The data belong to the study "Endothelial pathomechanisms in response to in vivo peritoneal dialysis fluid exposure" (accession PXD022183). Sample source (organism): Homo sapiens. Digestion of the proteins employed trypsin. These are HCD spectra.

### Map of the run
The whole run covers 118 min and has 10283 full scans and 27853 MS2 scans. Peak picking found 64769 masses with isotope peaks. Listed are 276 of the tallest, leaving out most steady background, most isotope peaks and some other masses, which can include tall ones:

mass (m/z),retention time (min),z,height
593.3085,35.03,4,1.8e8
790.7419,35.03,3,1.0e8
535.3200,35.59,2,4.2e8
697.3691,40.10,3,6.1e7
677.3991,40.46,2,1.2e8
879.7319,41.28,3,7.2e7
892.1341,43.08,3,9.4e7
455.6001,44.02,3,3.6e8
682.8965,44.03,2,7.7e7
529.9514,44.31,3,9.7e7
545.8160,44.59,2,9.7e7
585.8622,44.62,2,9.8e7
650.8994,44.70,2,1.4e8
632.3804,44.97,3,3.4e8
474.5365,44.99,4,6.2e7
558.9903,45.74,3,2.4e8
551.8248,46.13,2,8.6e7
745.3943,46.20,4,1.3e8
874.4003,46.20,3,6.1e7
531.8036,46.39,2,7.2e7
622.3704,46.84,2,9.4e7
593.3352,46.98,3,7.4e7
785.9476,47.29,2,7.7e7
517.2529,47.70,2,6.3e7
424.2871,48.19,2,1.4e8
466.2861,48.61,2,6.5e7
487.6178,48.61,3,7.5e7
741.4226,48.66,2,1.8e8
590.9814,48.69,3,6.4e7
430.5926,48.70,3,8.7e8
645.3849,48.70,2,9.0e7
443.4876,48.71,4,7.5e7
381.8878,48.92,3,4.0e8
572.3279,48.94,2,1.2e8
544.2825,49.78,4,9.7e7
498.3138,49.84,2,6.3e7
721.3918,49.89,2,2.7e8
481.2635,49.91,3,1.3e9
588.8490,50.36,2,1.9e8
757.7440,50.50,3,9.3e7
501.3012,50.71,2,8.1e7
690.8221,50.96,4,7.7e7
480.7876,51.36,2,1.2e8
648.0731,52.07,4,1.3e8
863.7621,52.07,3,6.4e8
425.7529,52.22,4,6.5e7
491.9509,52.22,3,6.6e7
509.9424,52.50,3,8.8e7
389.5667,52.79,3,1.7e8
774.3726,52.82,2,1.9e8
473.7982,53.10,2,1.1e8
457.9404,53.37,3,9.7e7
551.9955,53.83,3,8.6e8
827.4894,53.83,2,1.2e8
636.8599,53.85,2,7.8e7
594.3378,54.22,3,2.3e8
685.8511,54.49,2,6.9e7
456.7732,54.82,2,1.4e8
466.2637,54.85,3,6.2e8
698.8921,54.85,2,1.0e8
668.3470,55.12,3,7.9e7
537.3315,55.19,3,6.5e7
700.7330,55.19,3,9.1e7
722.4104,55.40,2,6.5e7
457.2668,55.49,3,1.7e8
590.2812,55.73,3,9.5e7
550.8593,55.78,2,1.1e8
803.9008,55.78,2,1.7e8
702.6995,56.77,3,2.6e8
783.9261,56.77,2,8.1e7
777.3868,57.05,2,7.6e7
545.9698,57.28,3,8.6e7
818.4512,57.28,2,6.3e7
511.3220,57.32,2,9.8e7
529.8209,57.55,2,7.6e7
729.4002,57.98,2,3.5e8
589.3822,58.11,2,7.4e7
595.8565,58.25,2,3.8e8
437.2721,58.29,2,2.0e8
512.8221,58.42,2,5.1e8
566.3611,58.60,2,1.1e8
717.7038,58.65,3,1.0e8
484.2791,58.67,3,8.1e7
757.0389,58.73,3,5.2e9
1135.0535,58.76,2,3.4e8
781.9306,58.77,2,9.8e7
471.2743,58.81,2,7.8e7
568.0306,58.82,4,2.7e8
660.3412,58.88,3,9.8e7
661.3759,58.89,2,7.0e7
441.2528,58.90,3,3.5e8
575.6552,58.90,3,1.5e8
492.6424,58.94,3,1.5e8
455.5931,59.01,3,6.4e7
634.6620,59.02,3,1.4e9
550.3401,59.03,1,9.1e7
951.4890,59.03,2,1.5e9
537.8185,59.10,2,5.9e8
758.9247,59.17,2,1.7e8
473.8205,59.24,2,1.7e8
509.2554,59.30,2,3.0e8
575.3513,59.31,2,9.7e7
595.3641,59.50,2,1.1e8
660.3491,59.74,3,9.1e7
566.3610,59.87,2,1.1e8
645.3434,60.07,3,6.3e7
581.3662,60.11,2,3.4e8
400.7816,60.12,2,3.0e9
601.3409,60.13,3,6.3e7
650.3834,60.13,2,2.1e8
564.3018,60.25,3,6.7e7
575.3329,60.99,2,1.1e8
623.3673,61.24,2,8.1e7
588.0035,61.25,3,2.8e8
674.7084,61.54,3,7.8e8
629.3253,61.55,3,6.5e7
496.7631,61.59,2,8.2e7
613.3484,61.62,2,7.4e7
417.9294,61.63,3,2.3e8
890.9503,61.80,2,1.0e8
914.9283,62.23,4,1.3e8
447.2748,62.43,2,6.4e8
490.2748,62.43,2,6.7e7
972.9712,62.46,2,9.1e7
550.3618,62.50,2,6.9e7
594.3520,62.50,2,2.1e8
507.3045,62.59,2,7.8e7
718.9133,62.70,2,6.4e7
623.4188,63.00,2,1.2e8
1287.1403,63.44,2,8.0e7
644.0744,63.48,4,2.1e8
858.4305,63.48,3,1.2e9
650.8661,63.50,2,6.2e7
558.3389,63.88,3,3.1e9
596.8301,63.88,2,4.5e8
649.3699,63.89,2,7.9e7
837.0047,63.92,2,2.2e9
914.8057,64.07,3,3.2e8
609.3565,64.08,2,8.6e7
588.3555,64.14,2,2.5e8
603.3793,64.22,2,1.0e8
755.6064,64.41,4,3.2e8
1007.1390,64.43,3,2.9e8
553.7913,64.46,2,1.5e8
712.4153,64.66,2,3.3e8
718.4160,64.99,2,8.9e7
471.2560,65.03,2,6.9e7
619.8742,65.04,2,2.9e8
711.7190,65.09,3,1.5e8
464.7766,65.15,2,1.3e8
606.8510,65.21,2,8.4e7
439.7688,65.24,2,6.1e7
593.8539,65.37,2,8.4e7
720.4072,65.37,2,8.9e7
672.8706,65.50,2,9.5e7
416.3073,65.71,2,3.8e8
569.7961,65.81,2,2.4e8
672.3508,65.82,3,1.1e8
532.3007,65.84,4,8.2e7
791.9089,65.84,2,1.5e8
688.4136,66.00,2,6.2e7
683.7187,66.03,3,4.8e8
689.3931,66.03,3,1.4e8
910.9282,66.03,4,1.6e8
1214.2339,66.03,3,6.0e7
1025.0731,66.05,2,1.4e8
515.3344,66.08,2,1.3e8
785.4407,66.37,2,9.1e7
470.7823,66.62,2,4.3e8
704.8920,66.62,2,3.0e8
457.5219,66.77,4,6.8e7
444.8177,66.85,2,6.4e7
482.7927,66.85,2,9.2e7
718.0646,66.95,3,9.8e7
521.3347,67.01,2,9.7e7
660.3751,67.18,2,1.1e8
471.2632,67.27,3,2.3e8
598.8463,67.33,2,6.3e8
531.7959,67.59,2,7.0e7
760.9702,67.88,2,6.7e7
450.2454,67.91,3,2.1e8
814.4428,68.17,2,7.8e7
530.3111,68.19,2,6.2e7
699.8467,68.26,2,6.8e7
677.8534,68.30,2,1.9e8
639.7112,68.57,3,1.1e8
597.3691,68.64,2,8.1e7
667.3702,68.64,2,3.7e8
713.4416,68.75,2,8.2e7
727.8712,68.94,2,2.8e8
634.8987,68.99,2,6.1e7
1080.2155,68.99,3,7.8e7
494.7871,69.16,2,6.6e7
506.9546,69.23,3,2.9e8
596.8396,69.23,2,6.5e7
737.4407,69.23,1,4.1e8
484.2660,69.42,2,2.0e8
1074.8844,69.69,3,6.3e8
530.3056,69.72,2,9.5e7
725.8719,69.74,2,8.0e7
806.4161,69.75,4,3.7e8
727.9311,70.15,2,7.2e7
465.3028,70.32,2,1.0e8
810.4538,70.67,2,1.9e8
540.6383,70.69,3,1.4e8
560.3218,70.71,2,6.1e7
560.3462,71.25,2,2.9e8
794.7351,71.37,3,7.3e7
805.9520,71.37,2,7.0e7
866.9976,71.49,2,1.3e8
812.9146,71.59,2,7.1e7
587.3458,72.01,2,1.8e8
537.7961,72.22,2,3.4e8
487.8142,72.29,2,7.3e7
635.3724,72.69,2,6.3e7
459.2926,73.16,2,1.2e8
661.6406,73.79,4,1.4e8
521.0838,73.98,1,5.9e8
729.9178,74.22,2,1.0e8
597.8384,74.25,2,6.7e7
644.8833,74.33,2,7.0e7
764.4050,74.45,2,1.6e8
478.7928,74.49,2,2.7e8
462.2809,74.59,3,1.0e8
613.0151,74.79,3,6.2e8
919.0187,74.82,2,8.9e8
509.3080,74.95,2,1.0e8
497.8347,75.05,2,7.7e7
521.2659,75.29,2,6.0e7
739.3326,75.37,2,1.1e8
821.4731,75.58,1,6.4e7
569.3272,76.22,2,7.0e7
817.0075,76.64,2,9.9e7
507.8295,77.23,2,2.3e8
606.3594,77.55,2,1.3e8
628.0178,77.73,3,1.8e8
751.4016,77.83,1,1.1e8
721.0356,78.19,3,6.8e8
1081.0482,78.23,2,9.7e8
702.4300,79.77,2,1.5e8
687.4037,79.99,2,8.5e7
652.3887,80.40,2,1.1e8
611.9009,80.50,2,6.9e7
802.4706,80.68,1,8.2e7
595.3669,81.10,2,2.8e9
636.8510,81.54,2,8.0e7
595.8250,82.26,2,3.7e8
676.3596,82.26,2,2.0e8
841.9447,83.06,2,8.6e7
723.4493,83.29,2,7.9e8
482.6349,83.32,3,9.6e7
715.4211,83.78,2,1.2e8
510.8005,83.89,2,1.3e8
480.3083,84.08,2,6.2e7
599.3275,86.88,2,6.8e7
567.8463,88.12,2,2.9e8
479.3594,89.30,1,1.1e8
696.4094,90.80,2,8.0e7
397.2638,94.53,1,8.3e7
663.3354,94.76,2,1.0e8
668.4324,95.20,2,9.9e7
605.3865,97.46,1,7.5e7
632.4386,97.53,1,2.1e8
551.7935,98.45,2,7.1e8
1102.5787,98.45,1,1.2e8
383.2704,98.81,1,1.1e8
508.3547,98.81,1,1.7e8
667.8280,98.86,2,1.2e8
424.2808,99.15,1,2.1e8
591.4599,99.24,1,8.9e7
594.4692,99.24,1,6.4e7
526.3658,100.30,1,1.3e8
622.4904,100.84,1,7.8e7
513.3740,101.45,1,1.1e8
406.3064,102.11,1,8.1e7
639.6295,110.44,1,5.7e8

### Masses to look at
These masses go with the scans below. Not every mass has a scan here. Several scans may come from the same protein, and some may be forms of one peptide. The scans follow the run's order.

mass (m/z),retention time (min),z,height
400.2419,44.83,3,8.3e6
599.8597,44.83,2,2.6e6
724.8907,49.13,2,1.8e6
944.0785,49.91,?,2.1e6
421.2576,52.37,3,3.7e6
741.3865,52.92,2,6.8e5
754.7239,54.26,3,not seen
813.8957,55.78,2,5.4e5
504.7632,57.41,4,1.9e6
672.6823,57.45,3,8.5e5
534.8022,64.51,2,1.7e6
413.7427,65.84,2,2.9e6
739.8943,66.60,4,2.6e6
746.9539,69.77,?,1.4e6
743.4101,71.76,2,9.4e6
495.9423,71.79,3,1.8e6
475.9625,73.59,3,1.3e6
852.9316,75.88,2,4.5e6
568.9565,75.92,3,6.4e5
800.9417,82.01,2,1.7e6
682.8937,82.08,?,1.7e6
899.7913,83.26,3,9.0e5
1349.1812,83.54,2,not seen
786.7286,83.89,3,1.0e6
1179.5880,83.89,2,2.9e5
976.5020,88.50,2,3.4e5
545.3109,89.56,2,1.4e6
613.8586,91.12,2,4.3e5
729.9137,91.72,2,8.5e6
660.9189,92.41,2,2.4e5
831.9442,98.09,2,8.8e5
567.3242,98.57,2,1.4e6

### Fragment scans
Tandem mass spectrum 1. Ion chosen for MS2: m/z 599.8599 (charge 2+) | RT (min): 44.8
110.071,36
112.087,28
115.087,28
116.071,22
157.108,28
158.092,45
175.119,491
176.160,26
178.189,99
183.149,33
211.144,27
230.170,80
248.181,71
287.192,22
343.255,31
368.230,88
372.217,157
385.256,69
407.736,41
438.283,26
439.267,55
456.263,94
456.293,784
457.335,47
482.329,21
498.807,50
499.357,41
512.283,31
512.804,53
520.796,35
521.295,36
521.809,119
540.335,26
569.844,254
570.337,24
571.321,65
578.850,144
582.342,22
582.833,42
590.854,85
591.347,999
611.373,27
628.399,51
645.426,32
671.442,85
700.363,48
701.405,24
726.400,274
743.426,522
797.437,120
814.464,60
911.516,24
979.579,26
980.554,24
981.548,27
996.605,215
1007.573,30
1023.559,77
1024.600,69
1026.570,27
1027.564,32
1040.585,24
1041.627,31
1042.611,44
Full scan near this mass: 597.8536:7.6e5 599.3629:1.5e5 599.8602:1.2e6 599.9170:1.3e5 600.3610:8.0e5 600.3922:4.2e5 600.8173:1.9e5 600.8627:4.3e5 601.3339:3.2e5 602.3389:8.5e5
Best hit: [TMT6plex]-LREDAPLR (near certain)
Protein: LEM domain-containing protein 2 (LEMD2, Q8NC56)
Peak annotations: 175.119 y1, 385.256 y3, 456.293 y4, 571.321 y5, 700.363 y6, 343.255 b1, 499.357 b2, 628.399 b3, 743.426 b4, 372.217 b4++, 814.464 b5, 407.736 b5++, 911.516 b6, 456.263 b6++, 1024.600 b7, 512.804 b7++, 157.108 y1-H2O, 158.092 y1-NH3, 368.230 y3-NH3, 438.283 y4-H2O, 439.267 y4-NH3, 482.329 b2-NH3, 611.373 b3-NH3, 726.400 b4-NH3, 797.437 b5-NH3, 1007.573 b7-NH3, 996.605 a7, 590.854 p-H2O++, 591.347 p-NH3++, 183.149 PL-CO internal, 211.144 PL internal, 112.087 immonium R-NH3, 230.170 tag ion

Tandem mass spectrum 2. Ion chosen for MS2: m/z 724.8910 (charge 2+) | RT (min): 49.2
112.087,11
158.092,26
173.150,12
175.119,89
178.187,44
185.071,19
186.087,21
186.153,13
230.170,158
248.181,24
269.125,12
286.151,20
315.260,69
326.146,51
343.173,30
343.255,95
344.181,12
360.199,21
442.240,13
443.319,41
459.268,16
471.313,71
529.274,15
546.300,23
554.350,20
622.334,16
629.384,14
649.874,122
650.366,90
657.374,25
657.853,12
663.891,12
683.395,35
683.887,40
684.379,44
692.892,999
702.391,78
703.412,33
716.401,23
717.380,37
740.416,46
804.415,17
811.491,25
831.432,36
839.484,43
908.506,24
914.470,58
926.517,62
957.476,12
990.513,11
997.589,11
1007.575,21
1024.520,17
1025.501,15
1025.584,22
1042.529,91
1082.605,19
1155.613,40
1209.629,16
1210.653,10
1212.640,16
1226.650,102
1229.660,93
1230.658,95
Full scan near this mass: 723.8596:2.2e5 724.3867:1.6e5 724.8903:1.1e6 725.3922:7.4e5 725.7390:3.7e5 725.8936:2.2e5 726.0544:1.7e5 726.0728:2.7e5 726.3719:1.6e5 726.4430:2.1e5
Best hit: [TMT6plex]-LQM[Oxidation]EGVSVGQR (near certain)
Protein: Tetratricopeptide repeat protein 38 (TTC38, Q5R3I4)
Peak annotations: 175.119 y1, 360.199 y3, 459.268 y4, 546.300 y5, 702.391 y7, 831.432 y8, 343.255 b1, 471.313 b2, 804.415 b5, 990.513 b7, 158.092 y1-NH3, 286.151 y2-NH3, 343.173 y3-NH3, 442.240 y4-NH3, 529.274 y5-NH3, 684.379 y7-H2O, 914.470 y9-CH4SO, 1042.529 y10-CH4SO, 554.350 b3-CH4SO, 683.395 b4-CH4SO, 740.416 b5-CH4SO, 839.484 b6-CH4SO, 926.517 b7-CH4SO, 1025.584 b8-CH4SO, 1082.605 b9-CH4SO, 315.260 a1, 443.319 a2, 692.892 p-CH4SO++, 112.087 immonium R-NH3, 230.170 tag ion

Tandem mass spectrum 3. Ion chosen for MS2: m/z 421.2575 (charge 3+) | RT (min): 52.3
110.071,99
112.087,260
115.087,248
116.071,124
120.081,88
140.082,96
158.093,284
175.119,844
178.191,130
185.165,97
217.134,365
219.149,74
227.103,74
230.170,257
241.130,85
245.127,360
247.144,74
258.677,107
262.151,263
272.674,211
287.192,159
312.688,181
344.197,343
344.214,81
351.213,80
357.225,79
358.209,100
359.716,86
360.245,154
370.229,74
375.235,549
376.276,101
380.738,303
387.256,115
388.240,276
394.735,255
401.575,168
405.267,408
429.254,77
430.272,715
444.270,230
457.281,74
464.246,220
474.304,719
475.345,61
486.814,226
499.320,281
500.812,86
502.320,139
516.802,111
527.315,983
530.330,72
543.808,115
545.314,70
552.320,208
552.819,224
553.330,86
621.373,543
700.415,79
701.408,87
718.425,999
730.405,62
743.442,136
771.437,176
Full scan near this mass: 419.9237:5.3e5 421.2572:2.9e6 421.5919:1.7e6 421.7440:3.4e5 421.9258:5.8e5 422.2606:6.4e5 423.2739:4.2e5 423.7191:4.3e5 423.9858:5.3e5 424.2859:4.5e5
Best hit: [TMT6plex]-GTRPFVISR (near certain)
Protein: Lysosomal alpha-glucosidase (GAA, P10253)
Peak annotations: 175.119 y1, 262.151 y2, 375.235 y3, 474.304 y4, 621.373 y5, 718.425 y6, 359.716 y6++, 287.192 b1, 388.240 b2, 272.674 b3++, 394.735 b5++, 444.270 b6++, 500.812 b7++, 158.093 y1-NH3, 245.127 y2-NH3, 357.225 y3-H2O, 358.209 y3-NH3, 457.281 y4-NH3, 700.415 y6-H2O, 429.254 y7-NH3++, 370.229 b2-H2O, 527.315 b3-NH3, 312.688 b4-NH3++, 771.437 b5-NH3, 360.245 a2, 219.149 FV-CO internal, 247.144 FV internal, 344.197 PFV internal, 112.087 immonium R-NH3, 120.081 immonium F, 230.170 tag ion

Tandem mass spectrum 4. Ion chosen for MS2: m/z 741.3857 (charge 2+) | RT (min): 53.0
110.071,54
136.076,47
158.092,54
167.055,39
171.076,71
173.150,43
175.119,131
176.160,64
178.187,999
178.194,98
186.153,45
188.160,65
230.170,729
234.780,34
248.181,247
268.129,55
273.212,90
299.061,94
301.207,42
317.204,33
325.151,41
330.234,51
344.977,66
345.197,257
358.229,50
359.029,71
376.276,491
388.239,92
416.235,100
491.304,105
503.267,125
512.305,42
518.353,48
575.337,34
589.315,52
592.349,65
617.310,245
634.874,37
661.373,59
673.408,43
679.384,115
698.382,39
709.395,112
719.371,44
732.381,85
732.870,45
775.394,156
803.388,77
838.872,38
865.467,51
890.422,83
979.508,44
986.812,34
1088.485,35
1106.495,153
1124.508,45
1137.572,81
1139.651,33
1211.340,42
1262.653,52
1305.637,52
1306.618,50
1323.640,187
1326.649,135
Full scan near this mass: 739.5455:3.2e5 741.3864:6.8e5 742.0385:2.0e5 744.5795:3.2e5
Best hit: [TMT6plex]-DASNWSTDK[TMT6plex] (near certain)
Protein: Activator of 90 kDa heat shock protein ATPase homolog 1 (AHSA1, O95433)
Peak annotations: 376.276 y1, 491.304 y2, 592.349 y3, 679.384 y4, 865.467 y5, 979.508 y6, 1137.572 y8, 345.197 b1, 416.235 b2, 503.267 b3, 617.310 b4, 803.388 b5, 890.422 b6, 1106.495 b8, 661.373 y4-H2O, 1088.485 b8-H2O, 317.204 a1, 388.239 a2, 589.315 a4, 775.394 a5, 732.381 p-H2O++, 732.870 p-NH3++, 230.170 tag ion

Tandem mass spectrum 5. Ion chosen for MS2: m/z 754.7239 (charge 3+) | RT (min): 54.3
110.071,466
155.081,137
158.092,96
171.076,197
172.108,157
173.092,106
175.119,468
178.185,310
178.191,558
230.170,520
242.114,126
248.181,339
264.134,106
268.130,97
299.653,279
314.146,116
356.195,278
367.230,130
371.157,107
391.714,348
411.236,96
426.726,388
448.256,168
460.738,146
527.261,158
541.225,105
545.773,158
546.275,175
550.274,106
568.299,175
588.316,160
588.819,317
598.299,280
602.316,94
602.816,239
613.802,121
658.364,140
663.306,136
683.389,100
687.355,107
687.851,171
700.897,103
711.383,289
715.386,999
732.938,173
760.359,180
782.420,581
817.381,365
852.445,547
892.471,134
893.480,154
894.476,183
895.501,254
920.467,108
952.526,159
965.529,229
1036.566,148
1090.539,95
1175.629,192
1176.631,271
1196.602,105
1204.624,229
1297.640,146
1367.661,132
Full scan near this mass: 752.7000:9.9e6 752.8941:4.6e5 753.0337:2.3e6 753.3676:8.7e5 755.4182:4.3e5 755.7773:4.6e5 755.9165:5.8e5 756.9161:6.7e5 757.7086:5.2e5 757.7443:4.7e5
Best hit: [TMT6plex]-HC[Carbamidomethyl]ALALGNC[Carbamidomethyl]ALHGGQAVQR (near certain)
Protein: NAD(+) hydrolase SARM1 (SARM1, Q6SZW1)
Peak annotations: 175.119 y1, 658.364 y6, 715.386 y7, 852.445 y8, 426.726 y8++, 965.529 y9, 1036.566 y10, 1196.602 y11, 1367.661 y13, 367.230 b1, 527.261 b2, 264.134 b2++, 598.299 b3, 299.653 b3++, 711.383 b4, 356.195 b4++, 782.420 b5, 391.714 b5++, 895.501 b6, 448.256 b6++, 952.526 b7, 613.802 b9++, 1297.640 b10, 158.092 y1-NH3, 683.389 a4, 314.146 GGQA internal, 110.071 immonium H, 230.170 tag ion

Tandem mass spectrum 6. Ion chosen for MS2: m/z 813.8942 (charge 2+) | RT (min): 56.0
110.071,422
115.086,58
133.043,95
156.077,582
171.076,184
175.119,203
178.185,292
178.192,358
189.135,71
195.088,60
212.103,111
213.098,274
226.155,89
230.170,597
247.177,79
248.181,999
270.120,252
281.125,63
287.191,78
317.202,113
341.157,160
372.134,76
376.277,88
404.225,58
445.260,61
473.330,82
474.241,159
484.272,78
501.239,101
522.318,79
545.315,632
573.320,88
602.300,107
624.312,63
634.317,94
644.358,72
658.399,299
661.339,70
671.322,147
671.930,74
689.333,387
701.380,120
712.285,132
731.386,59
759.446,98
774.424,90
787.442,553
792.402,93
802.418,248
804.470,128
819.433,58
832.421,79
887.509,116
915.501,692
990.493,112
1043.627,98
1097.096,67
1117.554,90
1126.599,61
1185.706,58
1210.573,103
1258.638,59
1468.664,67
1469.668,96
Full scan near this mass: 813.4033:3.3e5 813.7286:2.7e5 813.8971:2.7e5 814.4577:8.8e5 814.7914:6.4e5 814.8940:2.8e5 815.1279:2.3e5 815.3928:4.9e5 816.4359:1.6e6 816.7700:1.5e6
Best hit: [TMT6plex]-SIDLEQPNC[Carbamidomethyl]AGGH (near certain)
Protein: Integrin alpha-7 (ITGA7, Q13683)
Peak annotations: 156.077 y1, 213.098 y2, 270.120 y3, 341.157 y4, 712.285 y7, 317.202 b1, 545.315 b3, 658.399 b4, 787.442 b5, 915.501 b6, 1126.599 b8, 195.088 y2-H2O, 759.446 a5, 887.509 a6, 372.134 PNC[Carbamidomethyl] internal, 110.071 immonium H, 133.043 immonium C(cam), 230.170 tag ion

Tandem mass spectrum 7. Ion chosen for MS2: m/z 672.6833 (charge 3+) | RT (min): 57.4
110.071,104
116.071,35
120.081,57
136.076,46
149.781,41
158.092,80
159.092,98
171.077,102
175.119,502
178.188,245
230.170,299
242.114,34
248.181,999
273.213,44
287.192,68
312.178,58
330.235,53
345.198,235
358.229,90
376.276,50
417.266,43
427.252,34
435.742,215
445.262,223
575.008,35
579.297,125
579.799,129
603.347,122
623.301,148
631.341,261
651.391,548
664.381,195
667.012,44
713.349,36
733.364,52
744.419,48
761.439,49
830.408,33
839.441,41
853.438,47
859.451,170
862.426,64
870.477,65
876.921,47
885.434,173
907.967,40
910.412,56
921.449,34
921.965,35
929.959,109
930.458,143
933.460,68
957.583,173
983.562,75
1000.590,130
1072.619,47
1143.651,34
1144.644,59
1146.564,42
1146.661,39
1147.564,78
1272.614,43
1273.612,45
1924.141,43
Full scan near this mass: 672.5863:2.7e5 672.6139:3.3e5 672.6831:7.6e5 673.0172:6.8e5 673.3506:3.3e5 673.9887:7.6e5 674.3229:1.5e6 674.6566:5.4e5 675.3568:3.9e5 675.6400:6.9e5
Best hit: [TMT6plex]-GASWIDTADGSANHRAR at M+2 (very likely)
Protein: Inactive C-alpha-formylglycine-generating enzyme 2 (SUMF2, Q8NBJ7)
Peak annotations: 175.119 y1, 287.192 b1, 358.229 b2, 445.262 b3, 631.341 b4, 744.419 b5, 859.451 b6, 1146.564 b9, 158.092 y1-NH3, 427.252 b3-H2O, 1272.614 b11-H2O, 330.235 a2, 417.266 a3, 603.347 a4, 110.071 immonium H, 159.092 immonium W, 230.170 tag ion, 1147.564 b9 iso1, 1273.612 b11-H2O iso1

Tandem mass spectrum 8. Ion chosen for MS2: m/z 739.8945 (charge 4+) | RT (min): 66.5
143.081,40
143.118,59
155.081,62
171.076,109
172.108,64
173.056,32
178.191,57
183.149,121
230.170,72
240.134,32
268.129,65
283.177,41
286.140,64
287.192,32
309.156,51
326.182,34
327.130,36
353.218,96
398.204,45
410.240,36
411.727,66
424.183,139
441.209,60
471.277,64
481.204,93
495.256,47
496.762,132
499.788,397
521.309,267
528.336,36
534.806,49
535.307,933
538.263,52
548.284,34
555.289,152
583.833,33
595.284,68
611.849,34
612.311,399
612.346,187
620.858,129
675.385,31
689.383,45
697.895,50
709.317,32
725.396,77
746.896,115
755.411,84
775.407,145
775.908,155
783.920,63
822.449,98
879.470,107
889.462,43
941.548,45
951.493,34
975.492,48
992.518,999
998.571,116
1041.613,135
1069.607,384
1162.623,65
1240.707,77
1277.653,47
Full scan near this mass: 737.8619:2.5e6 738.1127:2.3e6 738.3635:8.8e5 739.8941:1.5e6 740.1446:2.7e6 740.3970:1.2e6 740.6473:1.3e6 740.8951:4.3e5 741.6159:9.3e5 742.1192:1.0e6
Best hit: [TMT6plex]-GP[Oxidation]P[Oxidation]GP[Oxidation]VGPSGK[TMT6plex]DGANGIP[Oxidation]GPIGPP[Oxidation]GP[Oxidation]R (long shot); [TMT6plex]-GP[Oxidation]P[Oxidation]GPVGP[Oxidation]SGK[TMT6plex]DGANGIP[Oxidation]GPIGPP[Oxidation]GP[Oxidation]R (long shot); [TMT6plex]-GPP[Oxidation]GP[Oxidation]VGP[Oxidation]SGK[TMT6plex]DGANGIP[Oxidation]GPIGPP[Oxidation]GP[Oxidation]R (long shot)
Protein: Collagen alpha-1(II) chain (COL2A1, P02458), if the peptide is right
Peak annotations (first sequence): 555.289 y5, 612.311 y6, 725.396 y7, 822.449 y8, 411.727 y8++, 879.470 y9, 992.518 y10, 496.762 y10++, 1162.623 y12, 287.192 b1, 441.209 y4-NH3, 538.263 y5-NH3, 595.284 y6-NH3, 975.492 y10-NH3, 889.462 b15-NH3++, 268.129 P[Oxidation]GP internal, 398.204 NGIP[Oxidation] internal, 230.170 tag ion

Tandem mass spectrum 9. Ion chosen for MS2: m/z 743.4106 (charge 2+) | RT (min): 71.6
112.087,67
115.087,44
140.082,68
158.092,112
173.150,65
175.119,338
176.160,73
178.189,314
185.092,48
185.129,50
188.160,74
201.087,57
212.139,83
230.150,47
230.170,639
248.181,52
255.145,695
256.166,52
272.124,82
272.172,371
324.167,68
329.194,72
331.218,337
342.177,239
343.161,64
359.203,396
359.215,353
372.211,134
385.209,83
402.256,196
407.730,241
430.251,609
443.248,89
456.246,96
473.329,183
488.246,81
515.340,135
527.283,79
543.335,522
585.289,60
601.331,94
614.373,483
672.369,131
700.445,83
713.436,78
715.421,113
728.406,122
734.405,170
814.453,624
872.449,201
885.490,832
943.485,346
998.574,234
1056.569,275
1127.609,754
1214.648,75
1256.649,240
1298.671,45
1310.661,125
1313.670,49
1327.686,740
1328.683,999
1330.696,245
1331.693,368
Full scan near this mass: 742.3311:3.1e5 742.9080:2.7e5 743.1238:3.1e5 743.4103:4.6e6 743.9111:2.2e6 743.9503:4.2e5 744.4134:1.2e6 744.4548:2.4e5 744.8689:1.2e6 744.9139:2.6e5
Best hit: [TMT6plex]-EALAEAALESPR (near certain)
Protein: Na(+)/H(+) exchange regulatory cofactor NHE-RF1 (NHERF1, O14745)
Peak annotations: 175.119 y1, 272.172 y2, 359.203 y3, 488.246 y4, 601.331 y5, 672.369 y6, 872.449 y8, 943.485 y9, 1056.569 y10, 359.215 b1, 430.251 b2, 543.335 b3, 614.373 b4, 814.453 b6, 885.490 b7, 998.574 b8, 1127.609 b9, 1214.648 b10, 158.092 y1-NH3, 255.145 y2-NH3, 342.177 y3-NH3, 331.218 a1, 402.256 a2, 515.340 a3, 734.405 p-H2O++, 185.092 SP internal, 185.129 AL internal, 201.087 AE internal, 256.166 ALA internal, 272.124 AEA internal, 343.161 AEAA internal, 385.209 ALAE internal, 112.087 immonium R-NH3, 230.170 tag ion

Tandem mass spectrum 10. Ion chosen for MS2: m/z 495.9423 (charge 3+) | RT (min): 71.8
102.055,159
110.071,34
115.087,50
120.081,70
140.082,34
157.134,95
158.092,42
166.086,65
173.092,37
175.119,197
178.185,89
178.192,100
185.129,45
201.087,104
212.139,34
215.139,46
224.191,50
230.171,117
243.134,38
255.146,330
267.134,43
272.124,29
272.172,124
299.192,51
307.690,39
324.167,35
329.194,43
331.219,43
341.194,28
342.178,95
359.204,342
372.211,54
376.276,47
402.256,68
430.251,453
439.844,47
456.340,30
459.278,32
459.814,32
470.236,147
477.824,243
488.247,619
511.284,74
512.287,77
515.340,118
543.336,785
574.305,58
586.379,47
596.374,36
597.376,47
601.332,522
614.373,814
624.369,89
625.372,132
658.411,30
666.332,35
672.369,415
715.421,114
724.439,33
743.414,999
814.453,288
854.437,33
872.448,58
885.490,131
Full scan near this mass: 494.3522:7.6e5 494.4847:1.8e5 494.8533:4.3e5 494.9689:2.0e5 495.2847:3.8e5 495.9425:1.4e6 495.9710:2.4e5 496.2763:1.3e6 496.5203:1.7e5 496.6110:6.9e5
Same neutral mass as scan 9, at another charge and at about the same time. The peaks in common include that scan's b7, y1, y2, y3, y4, y5, y6 and y8.
Best hit: [TMT6plex]-EALAEAALESPR (near certain)
Protein: Na(+)/H(+) exchange regulatory cofactor NHE-RF1 (NHERF1, O14745)
Peak annotations: 175.119 y1, 272.172 y2, 359.204 y3, 488.247 y4, 601.332 y5, 672.369 y6, 872.448 y8, 430.251 b2, 543.336 b3, 614.373 b4, 743.414 b5, 814.453 b6, 885.490 b7, 158.092 y1-NH3, 255.146 y2-NH3, 341.194 y3-H2O, 342.178 y3-NH3, 470.236 y4-H2O, 854.437 y8-H2O, 331.219 a1, 402.256 a2, 515.340 a3, 586.379 a4, 715.421 a5, 157.134 AL-CO internal, 173.092 AE-CO internal, 185.129 AL internal, 201.087 AE internal, 215.139 LE-CO internal, 243.134 LE internal, 272.124 AEA internal, 102.055 immonium E, 230.171 tag ion

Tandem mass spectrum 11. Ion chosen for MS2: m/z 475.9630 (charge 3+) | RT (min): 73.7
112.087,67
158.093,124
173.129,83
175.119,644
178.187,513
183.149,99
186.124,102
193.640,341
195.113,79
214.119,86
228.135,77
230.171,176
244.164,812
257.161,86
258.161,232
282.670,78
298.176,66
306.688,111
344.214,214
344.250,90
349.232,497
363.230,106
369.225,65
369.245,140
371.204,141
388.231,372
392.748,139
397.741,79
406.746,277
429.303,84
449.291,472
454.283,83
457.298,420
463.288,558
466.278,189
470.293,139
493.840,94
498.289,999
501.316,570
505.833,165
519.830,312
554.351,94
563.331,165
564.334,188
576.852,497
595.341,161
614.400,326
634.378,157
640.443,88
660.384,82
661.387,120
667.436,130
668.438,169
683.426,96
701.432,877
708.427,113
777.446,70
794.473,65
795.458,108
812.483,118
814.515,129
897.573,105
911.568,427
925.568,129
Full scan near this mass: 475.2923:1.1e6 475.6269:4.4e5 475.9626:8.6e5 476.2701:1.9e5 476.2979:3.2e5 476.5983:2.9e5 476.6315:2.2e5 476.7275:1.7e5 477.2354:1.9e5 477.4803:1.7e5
Best hit: [TMT6plex]-REPLSLINVR (near certain)
Protein: Serine/threonine-protein phosphatase PGAM5, mitochondrial (PGAM5, Q96HS1)
Peak annotations: 175.119 y1, 388.231 y3, 501.316 y4, 614.400 y5, 701.432 y6, 814.515 y7, 911.568 y8, 193.640 b1++, 258.161 b2++, 306.688 b3++, 363.230 b4++, 812.483 b5, 406.746 b5++, 925.568 b6, 463.288 b6++, 519.830 b7++, 576.852 b8++, 158.093 y1-NH3, 257.161 y2-NH3, 371.204 y3-NH3, 683.426 y6-H2O, 498.289 b2-NH3, 595.341 b3-NH3, 298.176 b3-NH3++, 708.427 b4-NH3, 794.473 b5-H2O, 795.458 b5-NH3, 397.741 b5-H2O++, 454.283 b6-H2O++, 897.573 a6, 470.293 p-NH3+++, 186.124 NV-CO internal, 214.119 NV internal, 228.135 IN internal, 112.087 immonium R-NH3, 230.171 tag ion
Probably co-isolated: [TMT6plex]-NLPLPPPPPPR, charge 3, m/z 475.29; its peaks: 369.225 y3, 457.298 b2, 466.278 y4, 554.351 b3, 563.331 y5, 660.384 y6, 667.436 b4

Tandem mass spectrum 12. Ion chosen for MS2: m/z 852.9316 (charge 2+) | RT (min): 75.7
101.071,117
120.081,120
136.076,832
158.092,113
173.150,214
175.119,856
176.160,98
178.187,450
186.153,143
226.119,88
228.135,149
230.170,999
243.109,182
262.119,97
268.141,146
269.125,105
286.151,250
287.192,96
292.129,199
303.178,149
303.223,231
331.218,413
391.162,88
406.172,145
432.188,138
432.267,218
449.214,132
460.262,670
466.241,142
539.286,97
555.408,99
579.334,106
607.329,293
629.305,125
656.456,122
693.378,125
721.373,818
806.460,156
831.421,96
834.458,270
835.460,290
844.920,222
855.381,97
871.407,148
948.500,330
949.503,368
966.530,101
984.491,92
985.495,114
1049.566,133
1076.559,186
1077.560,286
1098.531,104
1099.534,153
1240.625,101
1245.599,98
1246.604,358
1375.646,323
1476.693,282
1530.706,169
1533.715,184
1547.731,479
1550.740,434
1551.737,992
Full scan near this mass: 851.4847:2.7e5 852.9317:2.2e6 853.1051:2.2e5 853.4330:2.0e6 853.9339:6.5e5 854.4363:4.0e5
Best hit: [TMT6plex]-TEFNLNQYYQR (near certain)
Protein: Collagen alpha-1(XII) chain (COL12A1, Q99715)
Peak annotations: 175.119 y1, 303.178 y2, 466.241 y3, 629.305 y4, 871.407 y6, 984.491 y7, 1098.531 y8, 1245.599 y9, 331.218 b1, 460.262 b2, 607.329 b3, 721.373 b4, 834.458 b5, 948.500 b6, 1076.559 b7, 158.092 y1-NH3, 286.151 y2-NH3, 449.214 y3-NH3, 303.223 a1, 432.267 a2, 579.334 a3, 693.378 a4, 806.460 a5, 228.135 NL internal, 243.109 NQ internal, 262.119 FN internal, 292.129 QY internal, 391.162 EFN internal, 406.172 NQY internal, 101.071 immonium Q, 120.081 immonium F, 136.076 immonium Y, 230.170 tag ion, 835.460 b5 iso1, 949.503 b6 iso1

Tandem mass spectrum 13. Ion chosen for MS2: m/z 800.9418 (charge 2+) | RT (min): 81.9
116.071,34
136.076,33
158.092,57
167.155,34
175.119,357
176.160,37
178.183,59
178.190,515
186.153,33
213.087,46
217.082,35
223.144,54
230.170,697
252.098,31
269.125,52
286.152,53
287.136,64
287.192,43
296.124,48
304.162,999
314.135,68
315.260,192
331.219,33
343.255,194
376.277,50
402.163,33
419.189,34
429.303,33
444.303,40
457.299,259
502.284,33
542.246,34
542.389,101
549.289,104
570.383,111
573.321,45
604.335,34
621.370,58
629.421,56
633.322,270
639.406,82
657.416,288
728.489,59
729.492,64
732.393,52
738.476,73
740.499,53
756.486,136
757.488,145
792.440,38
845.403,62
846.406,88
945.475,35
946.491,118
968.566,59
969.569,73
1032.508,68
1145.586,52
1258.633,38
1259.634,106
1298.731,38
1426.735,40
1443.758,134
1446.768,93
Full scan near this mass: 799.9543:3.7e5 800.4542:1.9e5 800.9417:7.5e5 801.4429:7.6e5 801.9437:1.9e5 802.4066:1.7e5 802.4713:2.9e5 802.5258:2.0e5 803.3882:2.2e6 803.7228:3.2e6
Best hit: [TMT6plex]-INLSVPDTIDER (near certain)
Protein: Plastin-3 (PLS3, P13797) (or a close relative)
Peak annotations: 175.119 y1, 304.162 y2, 419.189 y3, 633.322 y5, 845.403 y7, 1258.633 y11, 343.255 b1, 457.299 b2, 570.383 b3, 657.416 b4, 756.486 b5, 968.566 b7, 158.092 y1-NH3, 286.152 y2-H2O, 287.136 y2-NH3, 402.163 y3-NH3, 639.406 b4-H2O, 738.476 b5-H2O, 315.260 a1, 429.303 a2, 542.389 a3, 629.421 a4, 728.489 a5, 213.087 PD internal, 217.082 DT internal, 296.124 PDT-H2O internal, 314.135 PDT internal, 542.246 PDTID internal, 230.170 tag ion

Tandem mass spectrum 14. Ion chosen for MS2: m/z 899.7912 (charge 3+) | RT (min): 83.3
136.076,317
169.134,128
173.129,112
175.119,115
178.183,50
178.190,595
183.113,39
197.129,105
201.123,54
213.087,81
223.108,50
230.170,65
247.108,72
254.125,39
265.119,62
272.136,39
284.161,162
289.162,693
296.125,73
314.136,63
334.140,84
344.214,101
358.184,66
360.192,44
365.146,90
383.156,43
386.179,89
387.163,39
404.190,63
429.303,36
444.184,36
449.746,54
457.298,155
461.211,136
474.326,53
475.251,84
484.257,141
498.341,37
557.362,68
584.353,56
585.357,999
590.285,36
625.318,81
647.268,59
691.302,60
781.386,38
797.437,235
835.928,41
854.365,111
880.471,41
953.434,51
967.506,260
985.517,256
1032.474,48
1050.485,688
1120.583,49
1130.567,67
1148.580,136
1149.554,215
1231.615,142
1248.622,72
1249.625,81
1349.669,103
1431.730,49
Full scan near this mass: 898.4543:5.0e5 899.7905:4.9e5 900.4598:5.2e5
Best hit: [TMT6plex]-NLQPDTSYTVTVVPVYTEGDGGR (near certain)
Protein: Collagen alpha-1(XII) chain (COL12A1, Q99715)
Peak annotations: 175.119 y1, 289.162 y3, 404.190 y4, 461.211 y5, 691.302 y7, 854.365 y8, 953.434 y9, 1050.485 y10, 1149.554 y11, 1248.622 y12, 1349.669 y13, 344.214 b1, 457.298 b2, 585.357 b3, 797.437 b5, 985.517 b7, 1148.580 b8, 1249.625 b9, 272.136 y3-NH3, 386.179 y4-H2O, 387.163 y4-NH3, 444.184 y5-NH3, 1032.474 y10-H2O, 880.471 b6-H2O, 967.506 b7-H2O, 1130.567 b8-H2O, 1231.615 b9-H2O, 1431.730 b11-H2O, 429.303 a2, 557.362 a3, 1120.583 a8, 169.134 VP-CO internal, 173.129 TV-CO internal, 183.113 TV-H2O internal, 197.129 VP internal, 201.123 TV internal, 213.087 PD internal, 247.108 YT-H2O internal, 265.119 YT internal, 296.125 PDT-H2O internal, 314.136 PDT internal, 360.192 PVY internal, 590.285 PVYTE internal, 136.076 immonium Y, 230.170 tag ion

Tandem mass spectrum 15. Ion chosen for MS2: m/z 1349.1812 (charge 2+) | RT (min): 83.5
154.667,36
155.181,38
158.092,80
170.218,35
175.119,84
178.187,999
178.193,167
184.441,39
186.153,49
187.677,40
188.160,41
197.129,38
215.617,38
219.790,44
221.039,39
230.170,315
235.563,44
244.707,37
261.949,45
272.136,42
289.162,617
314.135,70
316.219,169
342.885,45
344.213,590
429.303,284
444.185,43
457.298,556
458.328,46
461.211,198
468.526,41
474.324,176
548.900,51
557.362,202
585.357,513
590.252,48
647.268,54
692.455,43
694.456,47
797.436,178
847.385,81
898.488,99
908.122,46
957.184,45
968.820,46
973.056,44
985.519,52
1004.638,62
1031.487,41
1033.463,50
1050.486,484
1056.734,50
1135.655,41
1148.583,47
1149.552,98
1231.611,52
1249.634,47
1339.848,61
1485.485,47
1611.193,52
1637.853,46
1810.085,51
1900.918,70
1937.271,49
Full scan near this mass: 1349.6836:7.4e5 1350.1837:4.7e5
Same neutral mass as scan 14, in a different charge state and at about the same time. Recurring here: scan 14's b7, b8, b9, y1, y3, y5, y10 and y11.
Best hit: [TMT6plex]-NLQPDTSYTVTVVPVYTEGDGGR (near certain)
Protein: Collagen alpha-1(XII) chain (COL12A1, Q99715)
Peak annotations: 175.119 y1, 289.162 y3, 461.211 y5, 590.252 y6, 1050.486 y10, 1149.552 y11, 1900.918 y18, 344.213 b1, 457.298 b2, 585.357 b3, 797.436 b5, 898.488 b6, 985.519 b7, 1148.583 b8, 1249.634 b9, 158.092 y1-NH3, 272.136 y3-NH3, 444.185 y5-NH3, 1033.463 y10-NH3, 1231.611 b9-H2O, 316.219 a1, 429.303 a2, 557.362 a3, 197.129 VP internal, 314.135 PDT internal, 230.170 tag ion

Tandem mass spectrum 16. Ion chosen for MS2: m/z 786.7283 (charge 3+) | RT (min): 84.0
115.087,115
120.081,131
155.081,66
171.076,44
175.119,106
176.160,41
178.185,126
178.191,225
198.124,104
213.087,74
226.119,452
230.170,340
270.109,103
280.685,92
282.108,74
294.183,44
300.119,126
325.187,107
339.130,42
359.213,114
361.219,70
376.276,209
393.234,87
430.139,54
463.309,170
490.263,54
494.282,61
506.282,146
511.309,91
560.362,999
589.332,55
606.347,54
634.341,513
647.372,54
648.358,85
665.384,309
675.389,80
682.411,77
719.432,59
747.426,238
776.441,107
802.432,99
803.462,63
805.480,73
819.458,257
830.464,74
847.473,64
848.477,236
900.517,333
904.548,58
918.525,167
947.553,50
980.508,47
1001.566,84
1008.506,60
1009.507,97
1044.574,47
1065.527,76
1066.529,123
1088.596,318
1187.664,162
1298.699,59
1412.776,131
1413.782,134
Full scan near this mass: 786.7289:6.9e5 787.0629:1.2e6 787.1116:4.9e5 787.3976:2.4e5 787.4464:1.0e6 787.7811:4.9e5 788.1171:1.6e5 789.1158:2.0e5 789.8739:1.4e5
Best hit: [TMT6plex]-EFQITC[Carbamidomethyl]GPDSFATDPSK[TMT6plex] (near certain)
Protein: Presequence protease, mitochondrial (PITRM1, Q5JRX3)
Peak annotations: 376.276 y1, 463.309 y2, 560.362 y3, 280.685 y3++, 675.389 y4, 776.441 y5, 847.473 y6, 359.213 b1, 506.282 b2, 634.341 b3, 747.426 b4, 848.477 b5, 1008.506 b6, 1065.527 b7, 830.464 b5-H2O, 606.347 a3, 719.432 a4, 980.508 a6, 270.109 GPD internal, 282.108 PDS-H2O internal, 300.119 PDS internal, 430.139 C[Carbamidomethyl]GPD internal, 490.263 FQIT internal, 120.081 immonium F, 230.170 tag ion

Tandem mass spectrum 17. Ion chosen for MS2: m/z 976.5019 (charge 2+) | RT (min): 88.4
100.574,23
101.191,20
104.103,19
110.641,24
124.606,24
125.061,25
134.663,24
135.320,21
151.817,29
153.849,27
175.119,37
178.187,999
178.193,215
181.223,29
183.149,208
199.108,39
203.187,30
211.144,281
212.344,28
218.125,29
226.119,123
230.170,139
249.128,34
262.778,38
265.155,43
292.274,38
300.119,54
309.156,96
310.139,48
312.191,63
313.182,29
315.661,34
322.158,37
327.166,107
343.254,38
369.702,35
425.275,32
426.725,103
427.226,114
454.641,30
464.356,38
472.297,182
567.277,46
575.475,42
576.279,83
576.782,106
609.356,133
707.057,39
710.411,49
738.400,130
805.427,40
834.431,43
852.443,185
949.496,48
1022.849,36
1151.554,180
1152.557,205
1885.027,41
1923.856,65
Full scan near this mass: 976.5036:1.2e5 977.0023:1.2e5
Best hit: [TMT6plex]-LEHENPSDPQTPLVF (near certain)
Protein: Presequence protease, mitochondrial (PITRM1, Q5JRX3)
Peak annotations: 265.155 y2, 343.254 b1, 472.297 b2, 609.356 b3, 738.400 b4, 852.443 b5, 949.496 b6, 1151.554 b8, 576.279 b8++, 834.431 b5-H2O, 567.277 b8-H2O++, 300.119 PSD internal, 309.156 PQT-H2O internal, 312.191 TPL internal, 327.166 PQT internal, 230.170 tag ion, 576.782 b8++ iso1, 1152.557 b8 iso1

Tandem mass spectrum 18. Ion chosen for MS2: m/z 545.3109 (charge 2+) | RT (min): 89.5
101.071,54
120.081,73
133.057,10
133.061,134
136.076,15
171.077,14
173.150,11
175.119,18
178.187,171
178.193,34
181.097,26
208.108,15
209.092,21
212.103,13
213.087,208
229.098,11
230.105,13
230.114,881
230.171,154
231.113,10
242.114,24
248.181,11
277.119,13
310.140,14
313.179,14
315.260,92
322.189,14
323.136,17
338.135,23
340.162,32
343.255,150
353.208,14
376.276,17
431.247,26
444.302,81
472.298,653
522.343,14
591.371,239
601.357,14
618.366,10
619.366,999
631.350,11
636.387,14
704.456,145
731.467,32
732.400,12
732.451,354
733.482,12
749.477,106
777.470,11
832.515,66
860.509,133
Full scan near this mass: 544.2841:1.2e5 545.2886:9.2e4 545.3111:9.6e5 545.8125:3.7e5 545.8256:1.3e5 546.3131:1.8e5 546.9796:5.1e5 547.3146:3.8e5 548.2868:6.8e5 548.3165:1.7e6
Best hit: [TMT6plex]-LEFIQPN (near certain)
Protein: 2-oxoisovalerate dehydrogenase subunit alpha, mitochondrial (BCKDHA, P12694)
Peak annotations: 133.061 y1, 230.114 y2, 343.255 b1, 472.298 b2, 619.366 b3, 732.451 b4, 860.509 b5, 212.103 y2-H2O, 213.087 y2-NH3, 340.162 y3-H2O, 601.357 b3-H2O, 315.260 a1, 444.302 a2, 591.371 a3, 704.456 a4, 832.515 a5, 277.119 EF internal, 101.071 immonium Q, 120.081 immonium F, 230.171 tag ion

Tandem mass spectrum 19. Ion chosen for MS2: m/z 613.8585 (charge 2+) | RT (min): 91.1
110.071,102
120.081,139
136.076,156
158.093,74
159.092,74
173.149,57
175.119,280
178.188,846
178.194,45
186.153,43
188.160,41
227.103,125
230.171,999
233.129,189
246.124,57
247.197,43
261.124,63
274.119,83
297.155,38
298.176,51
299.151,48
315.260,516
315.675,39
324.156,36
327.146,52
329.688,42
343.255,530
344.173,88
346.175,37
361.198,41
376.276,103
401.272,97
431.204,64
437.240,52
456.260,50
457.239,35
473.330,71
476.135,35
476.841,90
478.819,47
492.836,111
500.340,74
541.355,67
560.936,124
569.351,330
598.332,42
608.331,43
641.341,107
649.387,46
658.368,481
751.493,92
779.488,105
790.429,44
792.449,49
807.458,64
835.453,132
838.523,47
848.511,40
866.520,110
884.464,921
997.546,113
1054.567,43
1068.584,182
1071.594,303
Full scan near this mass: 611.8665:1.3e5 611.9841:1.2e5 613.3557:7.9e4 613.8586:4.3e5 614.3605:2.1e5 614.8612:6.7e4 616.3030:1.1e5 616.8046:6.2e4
Best hit: [TMT6plex]-LPEPLSWR (very likely)
Protein: Glycerol-3-phosphate acyltransferase 1, mitochondrial (GPAM, Q9HCL2)
Peak annotations: 175.119 y1, 361.198 y2, 658.368 y5, 329.688 y5++, 884.464 y7, 343.255 b1, 569.351 b3, 779.488 b5, 866.520 b6, 158.093 y1-NH3, 344.173 y2-NH3, 431.204 y3-NH3, 641.341 y5-NH3, 848.511 b6-H2O, 315.260 a1, 541.355 a3, 751.493 a5, 838.523 a6, 227.103 PE internal, 246.124 SW-CO internal, 274.119 SW internal, 298.176 PLS internal, 324.156 PEP internal, 437.240 PEPL internal, 159.092 immonium W, 230.171 tag ion

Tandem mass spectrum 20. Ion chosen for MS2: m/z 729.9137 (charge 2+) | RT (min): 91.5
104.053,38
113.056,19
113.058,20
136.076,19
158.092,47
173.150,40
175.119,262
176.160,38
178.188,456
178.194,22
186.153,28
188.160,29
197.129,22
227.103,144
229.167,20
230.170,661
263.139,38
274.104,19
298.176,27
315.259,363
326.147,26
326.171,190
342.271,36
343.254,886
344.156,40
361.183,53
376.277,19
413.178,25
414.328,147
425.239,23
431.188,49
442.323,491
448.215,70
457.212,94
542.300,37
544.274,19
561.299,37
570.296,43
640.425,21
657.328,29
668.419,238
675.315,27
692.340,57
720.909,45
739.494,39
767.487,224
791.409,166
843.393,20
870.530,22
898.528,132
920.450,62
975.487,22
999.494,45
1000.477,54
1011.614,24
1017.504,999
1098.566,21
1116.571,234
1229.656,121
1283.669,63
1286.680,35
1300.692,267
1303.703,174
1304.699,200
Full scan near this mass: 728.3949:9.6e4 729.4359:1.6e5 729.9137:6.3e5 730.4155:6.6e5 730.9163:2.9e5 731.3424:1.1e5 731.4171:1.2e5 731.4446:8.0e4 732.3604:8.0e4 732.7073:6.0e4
Best hit: [TMT6plex]-LVPEVMLSGER (near certain)
Protein: Integrin alpha-7 (ITGA7, Q13683)
Peak annotations: 175.119 y1, 361.183 y3, 448.215 y4, 561.299 y5, 692.340 y6, 791.409 y7, 920.450 y8, 1017.504 y9, 1116.571 y10, 343.254 b1, 442.323 b2, 668.419 b4, 767.487 b5, 898.528 b6, 1011.614 b7, 158.092 y1-NH3, 344.156 y3-NH3, 431.188 y4-NH3, 544.274 y5-NH3, 675.315 y6-NH3, 999.494 y9-H2O, 1000.477 y9-NH3, 1098.566 y10-H2O, 315.259 a1, 414.328 a2, 640.425 a4, 739.494 a5, 870.530 a6, 720.909 p-H2O++, 197.129 VP internal, 227.103 PE internal, 274.104 SGE internal, 326.171 VPE internal, 425.239 VPEV internal, 457.212 PEVM internal, 570.296 PEVML internal, 657.328 PEVMLS internal, 104.053 immonium M, 230.170 tag ion

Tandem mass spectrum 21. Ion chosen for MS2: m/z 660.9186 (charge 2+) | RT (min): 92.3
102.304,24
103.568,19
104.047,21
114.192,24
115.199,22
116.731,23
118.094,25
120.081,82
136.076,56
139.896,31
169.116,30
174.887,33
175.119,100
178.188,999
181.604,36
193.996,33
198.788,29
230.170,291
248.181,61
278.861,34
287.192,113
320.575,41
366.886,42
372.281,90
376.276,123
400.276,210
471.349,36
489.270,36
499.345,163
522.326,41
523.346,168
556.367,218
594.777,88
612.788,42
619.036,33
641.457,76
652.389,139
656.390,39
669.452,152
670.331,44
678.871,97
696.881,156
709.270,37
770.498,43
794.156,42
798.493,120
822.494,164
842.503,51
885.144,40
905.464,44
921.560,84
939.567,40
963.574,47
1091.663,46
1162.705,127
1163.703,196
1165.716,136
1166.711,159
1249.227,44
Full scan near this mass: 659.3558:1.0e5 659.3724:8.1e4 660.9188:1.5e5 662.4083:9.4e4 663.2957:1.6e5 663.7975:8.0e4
Best hit: [TMT6plex]-GLVGIEFK[TMT6plex] (near certain)
Protein: Desmoplakin (DSP, P15924)
Peak annotations: 376.276 y1, 523.346 y2, 652.389 y3, 822.494 y5, 921.560 y6, 287.192 b1, 400.276 b2, 499.345 b3, 556.367 b4, 669.452 b5, 798.493 b6, 372.281 a2, 471.349 a3, 641.457 a5, 770.498 a6, 120.081 immonium F, 230.170 tag ion

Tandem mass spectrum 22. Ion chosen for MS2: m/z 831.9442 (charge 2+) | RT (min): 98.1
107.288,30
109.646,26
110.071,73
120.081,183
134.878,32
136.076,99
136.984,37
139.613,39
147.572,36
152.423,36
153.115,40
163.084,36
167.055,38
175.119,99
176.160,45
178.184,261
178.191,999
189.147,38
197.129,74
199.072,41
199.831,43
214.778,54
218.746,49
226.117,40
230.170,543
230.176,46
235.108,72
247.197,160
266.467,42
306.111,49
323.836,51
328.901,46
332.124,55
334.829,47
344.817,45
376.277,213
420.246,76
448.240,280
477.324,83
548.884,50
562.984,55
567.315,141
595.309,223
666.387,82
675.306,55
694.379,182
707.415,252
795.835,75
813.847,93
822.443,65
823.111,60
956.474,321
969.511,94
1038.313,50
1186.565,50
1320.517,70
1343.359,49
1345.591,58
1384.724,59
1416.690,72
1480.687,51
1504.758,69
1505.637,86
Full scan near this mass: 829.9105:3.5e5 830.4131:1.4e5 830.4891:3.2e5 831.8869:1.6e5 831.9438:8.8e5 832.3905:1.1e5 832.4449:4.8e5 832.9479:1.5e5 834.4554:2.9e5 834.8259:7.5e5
Best hit: [TMT6plex]-W[Dioxidation]FVFDTETK[TMT6plex] (very likely)
Protein: Echinoderm microtubule-associated protein-like 1 (EML1, O00423)
Peak annotations: 376.277 y1, 477.324 y2, 707.415 y4, 822.443 y5, 969.511 y6, 448.240 b1, 595.309 b2, 694.379 b3, 956.474 b5, 1186.565 b7, 420.246 a1, 567.315 a2, 666.387 a3, 120.081 immonium F, 230.170 tag ion

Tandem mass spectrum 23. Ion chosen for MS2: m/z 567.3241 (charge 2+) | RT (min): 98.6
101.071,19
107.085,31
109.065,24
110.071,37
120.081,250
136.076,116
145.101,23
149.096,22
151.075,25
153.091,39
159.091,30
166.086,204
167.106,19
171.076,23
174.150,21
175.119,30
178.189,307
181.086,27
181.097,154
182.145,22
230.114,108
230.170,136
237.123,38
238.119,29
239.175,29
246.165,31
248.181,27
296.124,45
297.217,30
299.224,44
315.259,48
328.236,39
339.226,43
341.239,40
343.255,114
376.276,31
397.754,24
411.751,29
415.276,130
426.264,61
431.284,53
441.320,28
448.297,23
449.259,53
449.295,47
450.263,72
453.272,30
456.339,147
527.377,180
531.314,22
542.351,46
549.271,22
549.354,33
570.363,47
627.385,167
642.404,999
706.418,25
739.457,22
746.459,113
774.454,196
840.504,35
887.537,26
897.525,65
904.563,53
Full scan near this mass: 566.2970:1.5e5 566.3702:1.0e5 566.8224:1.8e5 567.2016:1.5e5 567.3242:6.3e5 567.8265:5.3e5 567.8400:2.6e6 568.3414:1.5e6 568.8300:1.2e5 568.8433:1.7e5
Best hit: [TMT6plex]-LLADPTGAF (near certain)
Protein: Peroxiredoxin-5, mitochondrial (PRDX5, P30044)
Peak annotations: 166.086 y1, 237.123 y2, 343.255 b1, 456.339 b2, 527.377 b3, 642.404 b4, 739.457 b5, 840.504 b6, 897.525 b7, 315.259 a1, 230.114 TGA internal, 120.081 immonium F, 230.170 tag ion

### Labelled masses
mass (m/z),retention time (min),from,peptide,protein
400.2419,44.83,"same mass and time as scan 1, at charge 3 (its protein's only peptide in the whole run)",[TMT6plex]-LREDAPLR,LEMD2 (rests on one peptide)
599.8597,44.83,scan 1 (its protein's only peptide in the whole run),[TMT6plex]-LREDAPLR,LEMD2 (rests on one peptide)
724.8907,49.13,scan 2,[TMT6plex]-LQM[Oxidation]EGVSVGQR,TTC38
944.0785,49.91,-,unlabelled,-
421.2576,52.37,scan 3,[TMT6plex]-GTRPFVISR,GAA
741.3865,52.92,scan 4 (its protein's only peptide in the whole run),[TMT6plex]-DASNWSTDK[TMT6plex],AHSA1 (rests on one peptide)
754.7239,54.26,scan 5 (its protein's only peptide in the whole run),[TMT6plex]-HC[Carbamidomethyl]ALALGNC[Carbamidomethyl]ALHGGQAVQR,SARM1 (rests on one peptide)
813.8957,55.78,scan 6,[TMT6plex]-SIDLEQPNC[Carbamidomethyl]AGGH,ITGA7
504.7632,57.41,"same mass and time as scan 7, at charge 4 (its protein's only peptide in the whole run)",[TMT6plex]-GASWIDTADGSANHRAR at M+2,SUMF2 (rests on one peptide)
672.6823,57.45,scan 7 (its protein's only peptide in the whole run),[TMT6plex]-GASWIDTADGSANHRAR at M+2,SUMF2 (rests on one peptide)
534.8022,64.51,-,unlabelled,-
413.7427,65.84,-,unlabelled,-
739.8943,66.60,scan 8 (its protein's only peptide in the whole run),[TMT6plex]-GP[Oxidation]P[Oxidation]GP[Oxidation]VGPSGK[TMT6plex]DGANGIP[Oxidation]GPIGPP[Oxidation]GP[Oxidation]R (only a guess),"COL2A1, if the peptide is right (rests on one peptide)"
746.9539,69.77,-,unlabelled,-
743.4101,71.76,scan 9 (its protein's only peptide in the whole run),[TMT6plex]-EALAEAALESPR,NHERF1 (rests on one peptide)
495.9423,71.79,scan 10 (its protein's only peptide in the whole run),[TMT6plex]-EALAEAALESPR,NHERF1 (rests on one peptide)
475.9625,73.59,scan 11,[TMT6plex]-REPLSLINVR,PGAM5
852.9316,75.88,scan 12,[TMT6plex]-TEFNLNQYYQR,COL12A1
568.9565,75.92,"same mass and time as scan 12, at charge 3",[TMT6plex]-TEFNLNQYYQR,COL12A1
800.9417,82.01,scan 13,[TMT6plex]-INLSVPDTIDER,PLS3 (or a close relative)
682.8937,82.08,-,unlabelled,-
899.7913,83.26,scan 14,[TMT6plex]-NLQPDTSYTVTVVPVYTEGDGGR,COL12A1
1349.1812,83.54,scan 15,[TMT6plex]-NLQPDTSYTVTVVPVYTEGDGGR,COL12A1
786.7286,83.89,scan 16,[TMT6plex]-EFQITC[Carbamidomethyl]GPDSFATDPSK[TMT6plex],PITRM1
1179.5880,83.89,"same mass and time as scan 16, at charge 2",[TMT6plex]-EFQITC[Carbamidomethyl]GPDSFATDPSK[TMT6plex],PITRM1
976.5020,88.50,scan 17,[TMT6plex]-LEHENPSDPQTPLVF,PITRM1
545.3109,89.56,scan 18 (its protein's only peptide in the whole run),[TMT6plex]-LEFIQPN,BCKDHA (rests on one peptide)
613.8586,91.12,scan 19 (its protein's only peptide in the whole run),[TMT6plex]-LPEPLSWR,GPAM (rests on one peptide)
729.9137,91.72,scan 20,[TMT6plex]-LVPEVMLSGER,ITGA7
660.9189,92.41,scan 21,[TMT6plex]-GLVGIEFK[TMT6plex],DSP
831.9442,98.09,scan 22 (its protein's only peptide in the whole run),[TMT6plex]-W[Dioxidation]FVFDTETK[TMT6plex],EML1 (rests on one peptide)
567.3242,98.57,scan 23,[TMT6plex]-LLADPTGAF,PRDX5

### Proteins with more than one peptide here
- Scans 6 and 20: 2 peptides of Integrin alpha-7 (ITGA7, Q13683). These scans cover residues 349-359 and 531-543 of its 1181 residues.
- Scans 12, 14 and 15: 2 peptides of Collagen alpha-1(XII) chain (COL12A1, Q99715). These scans cover residues 190-200 and 1902-1924 of its 3063 residues.
- Scans 16 and 17: 2 peptides of Presequence protease, mitochondrial (PITRM1, Q5JRX3). These scans cover residues 184-198 and 308-324 of its 1037 residues.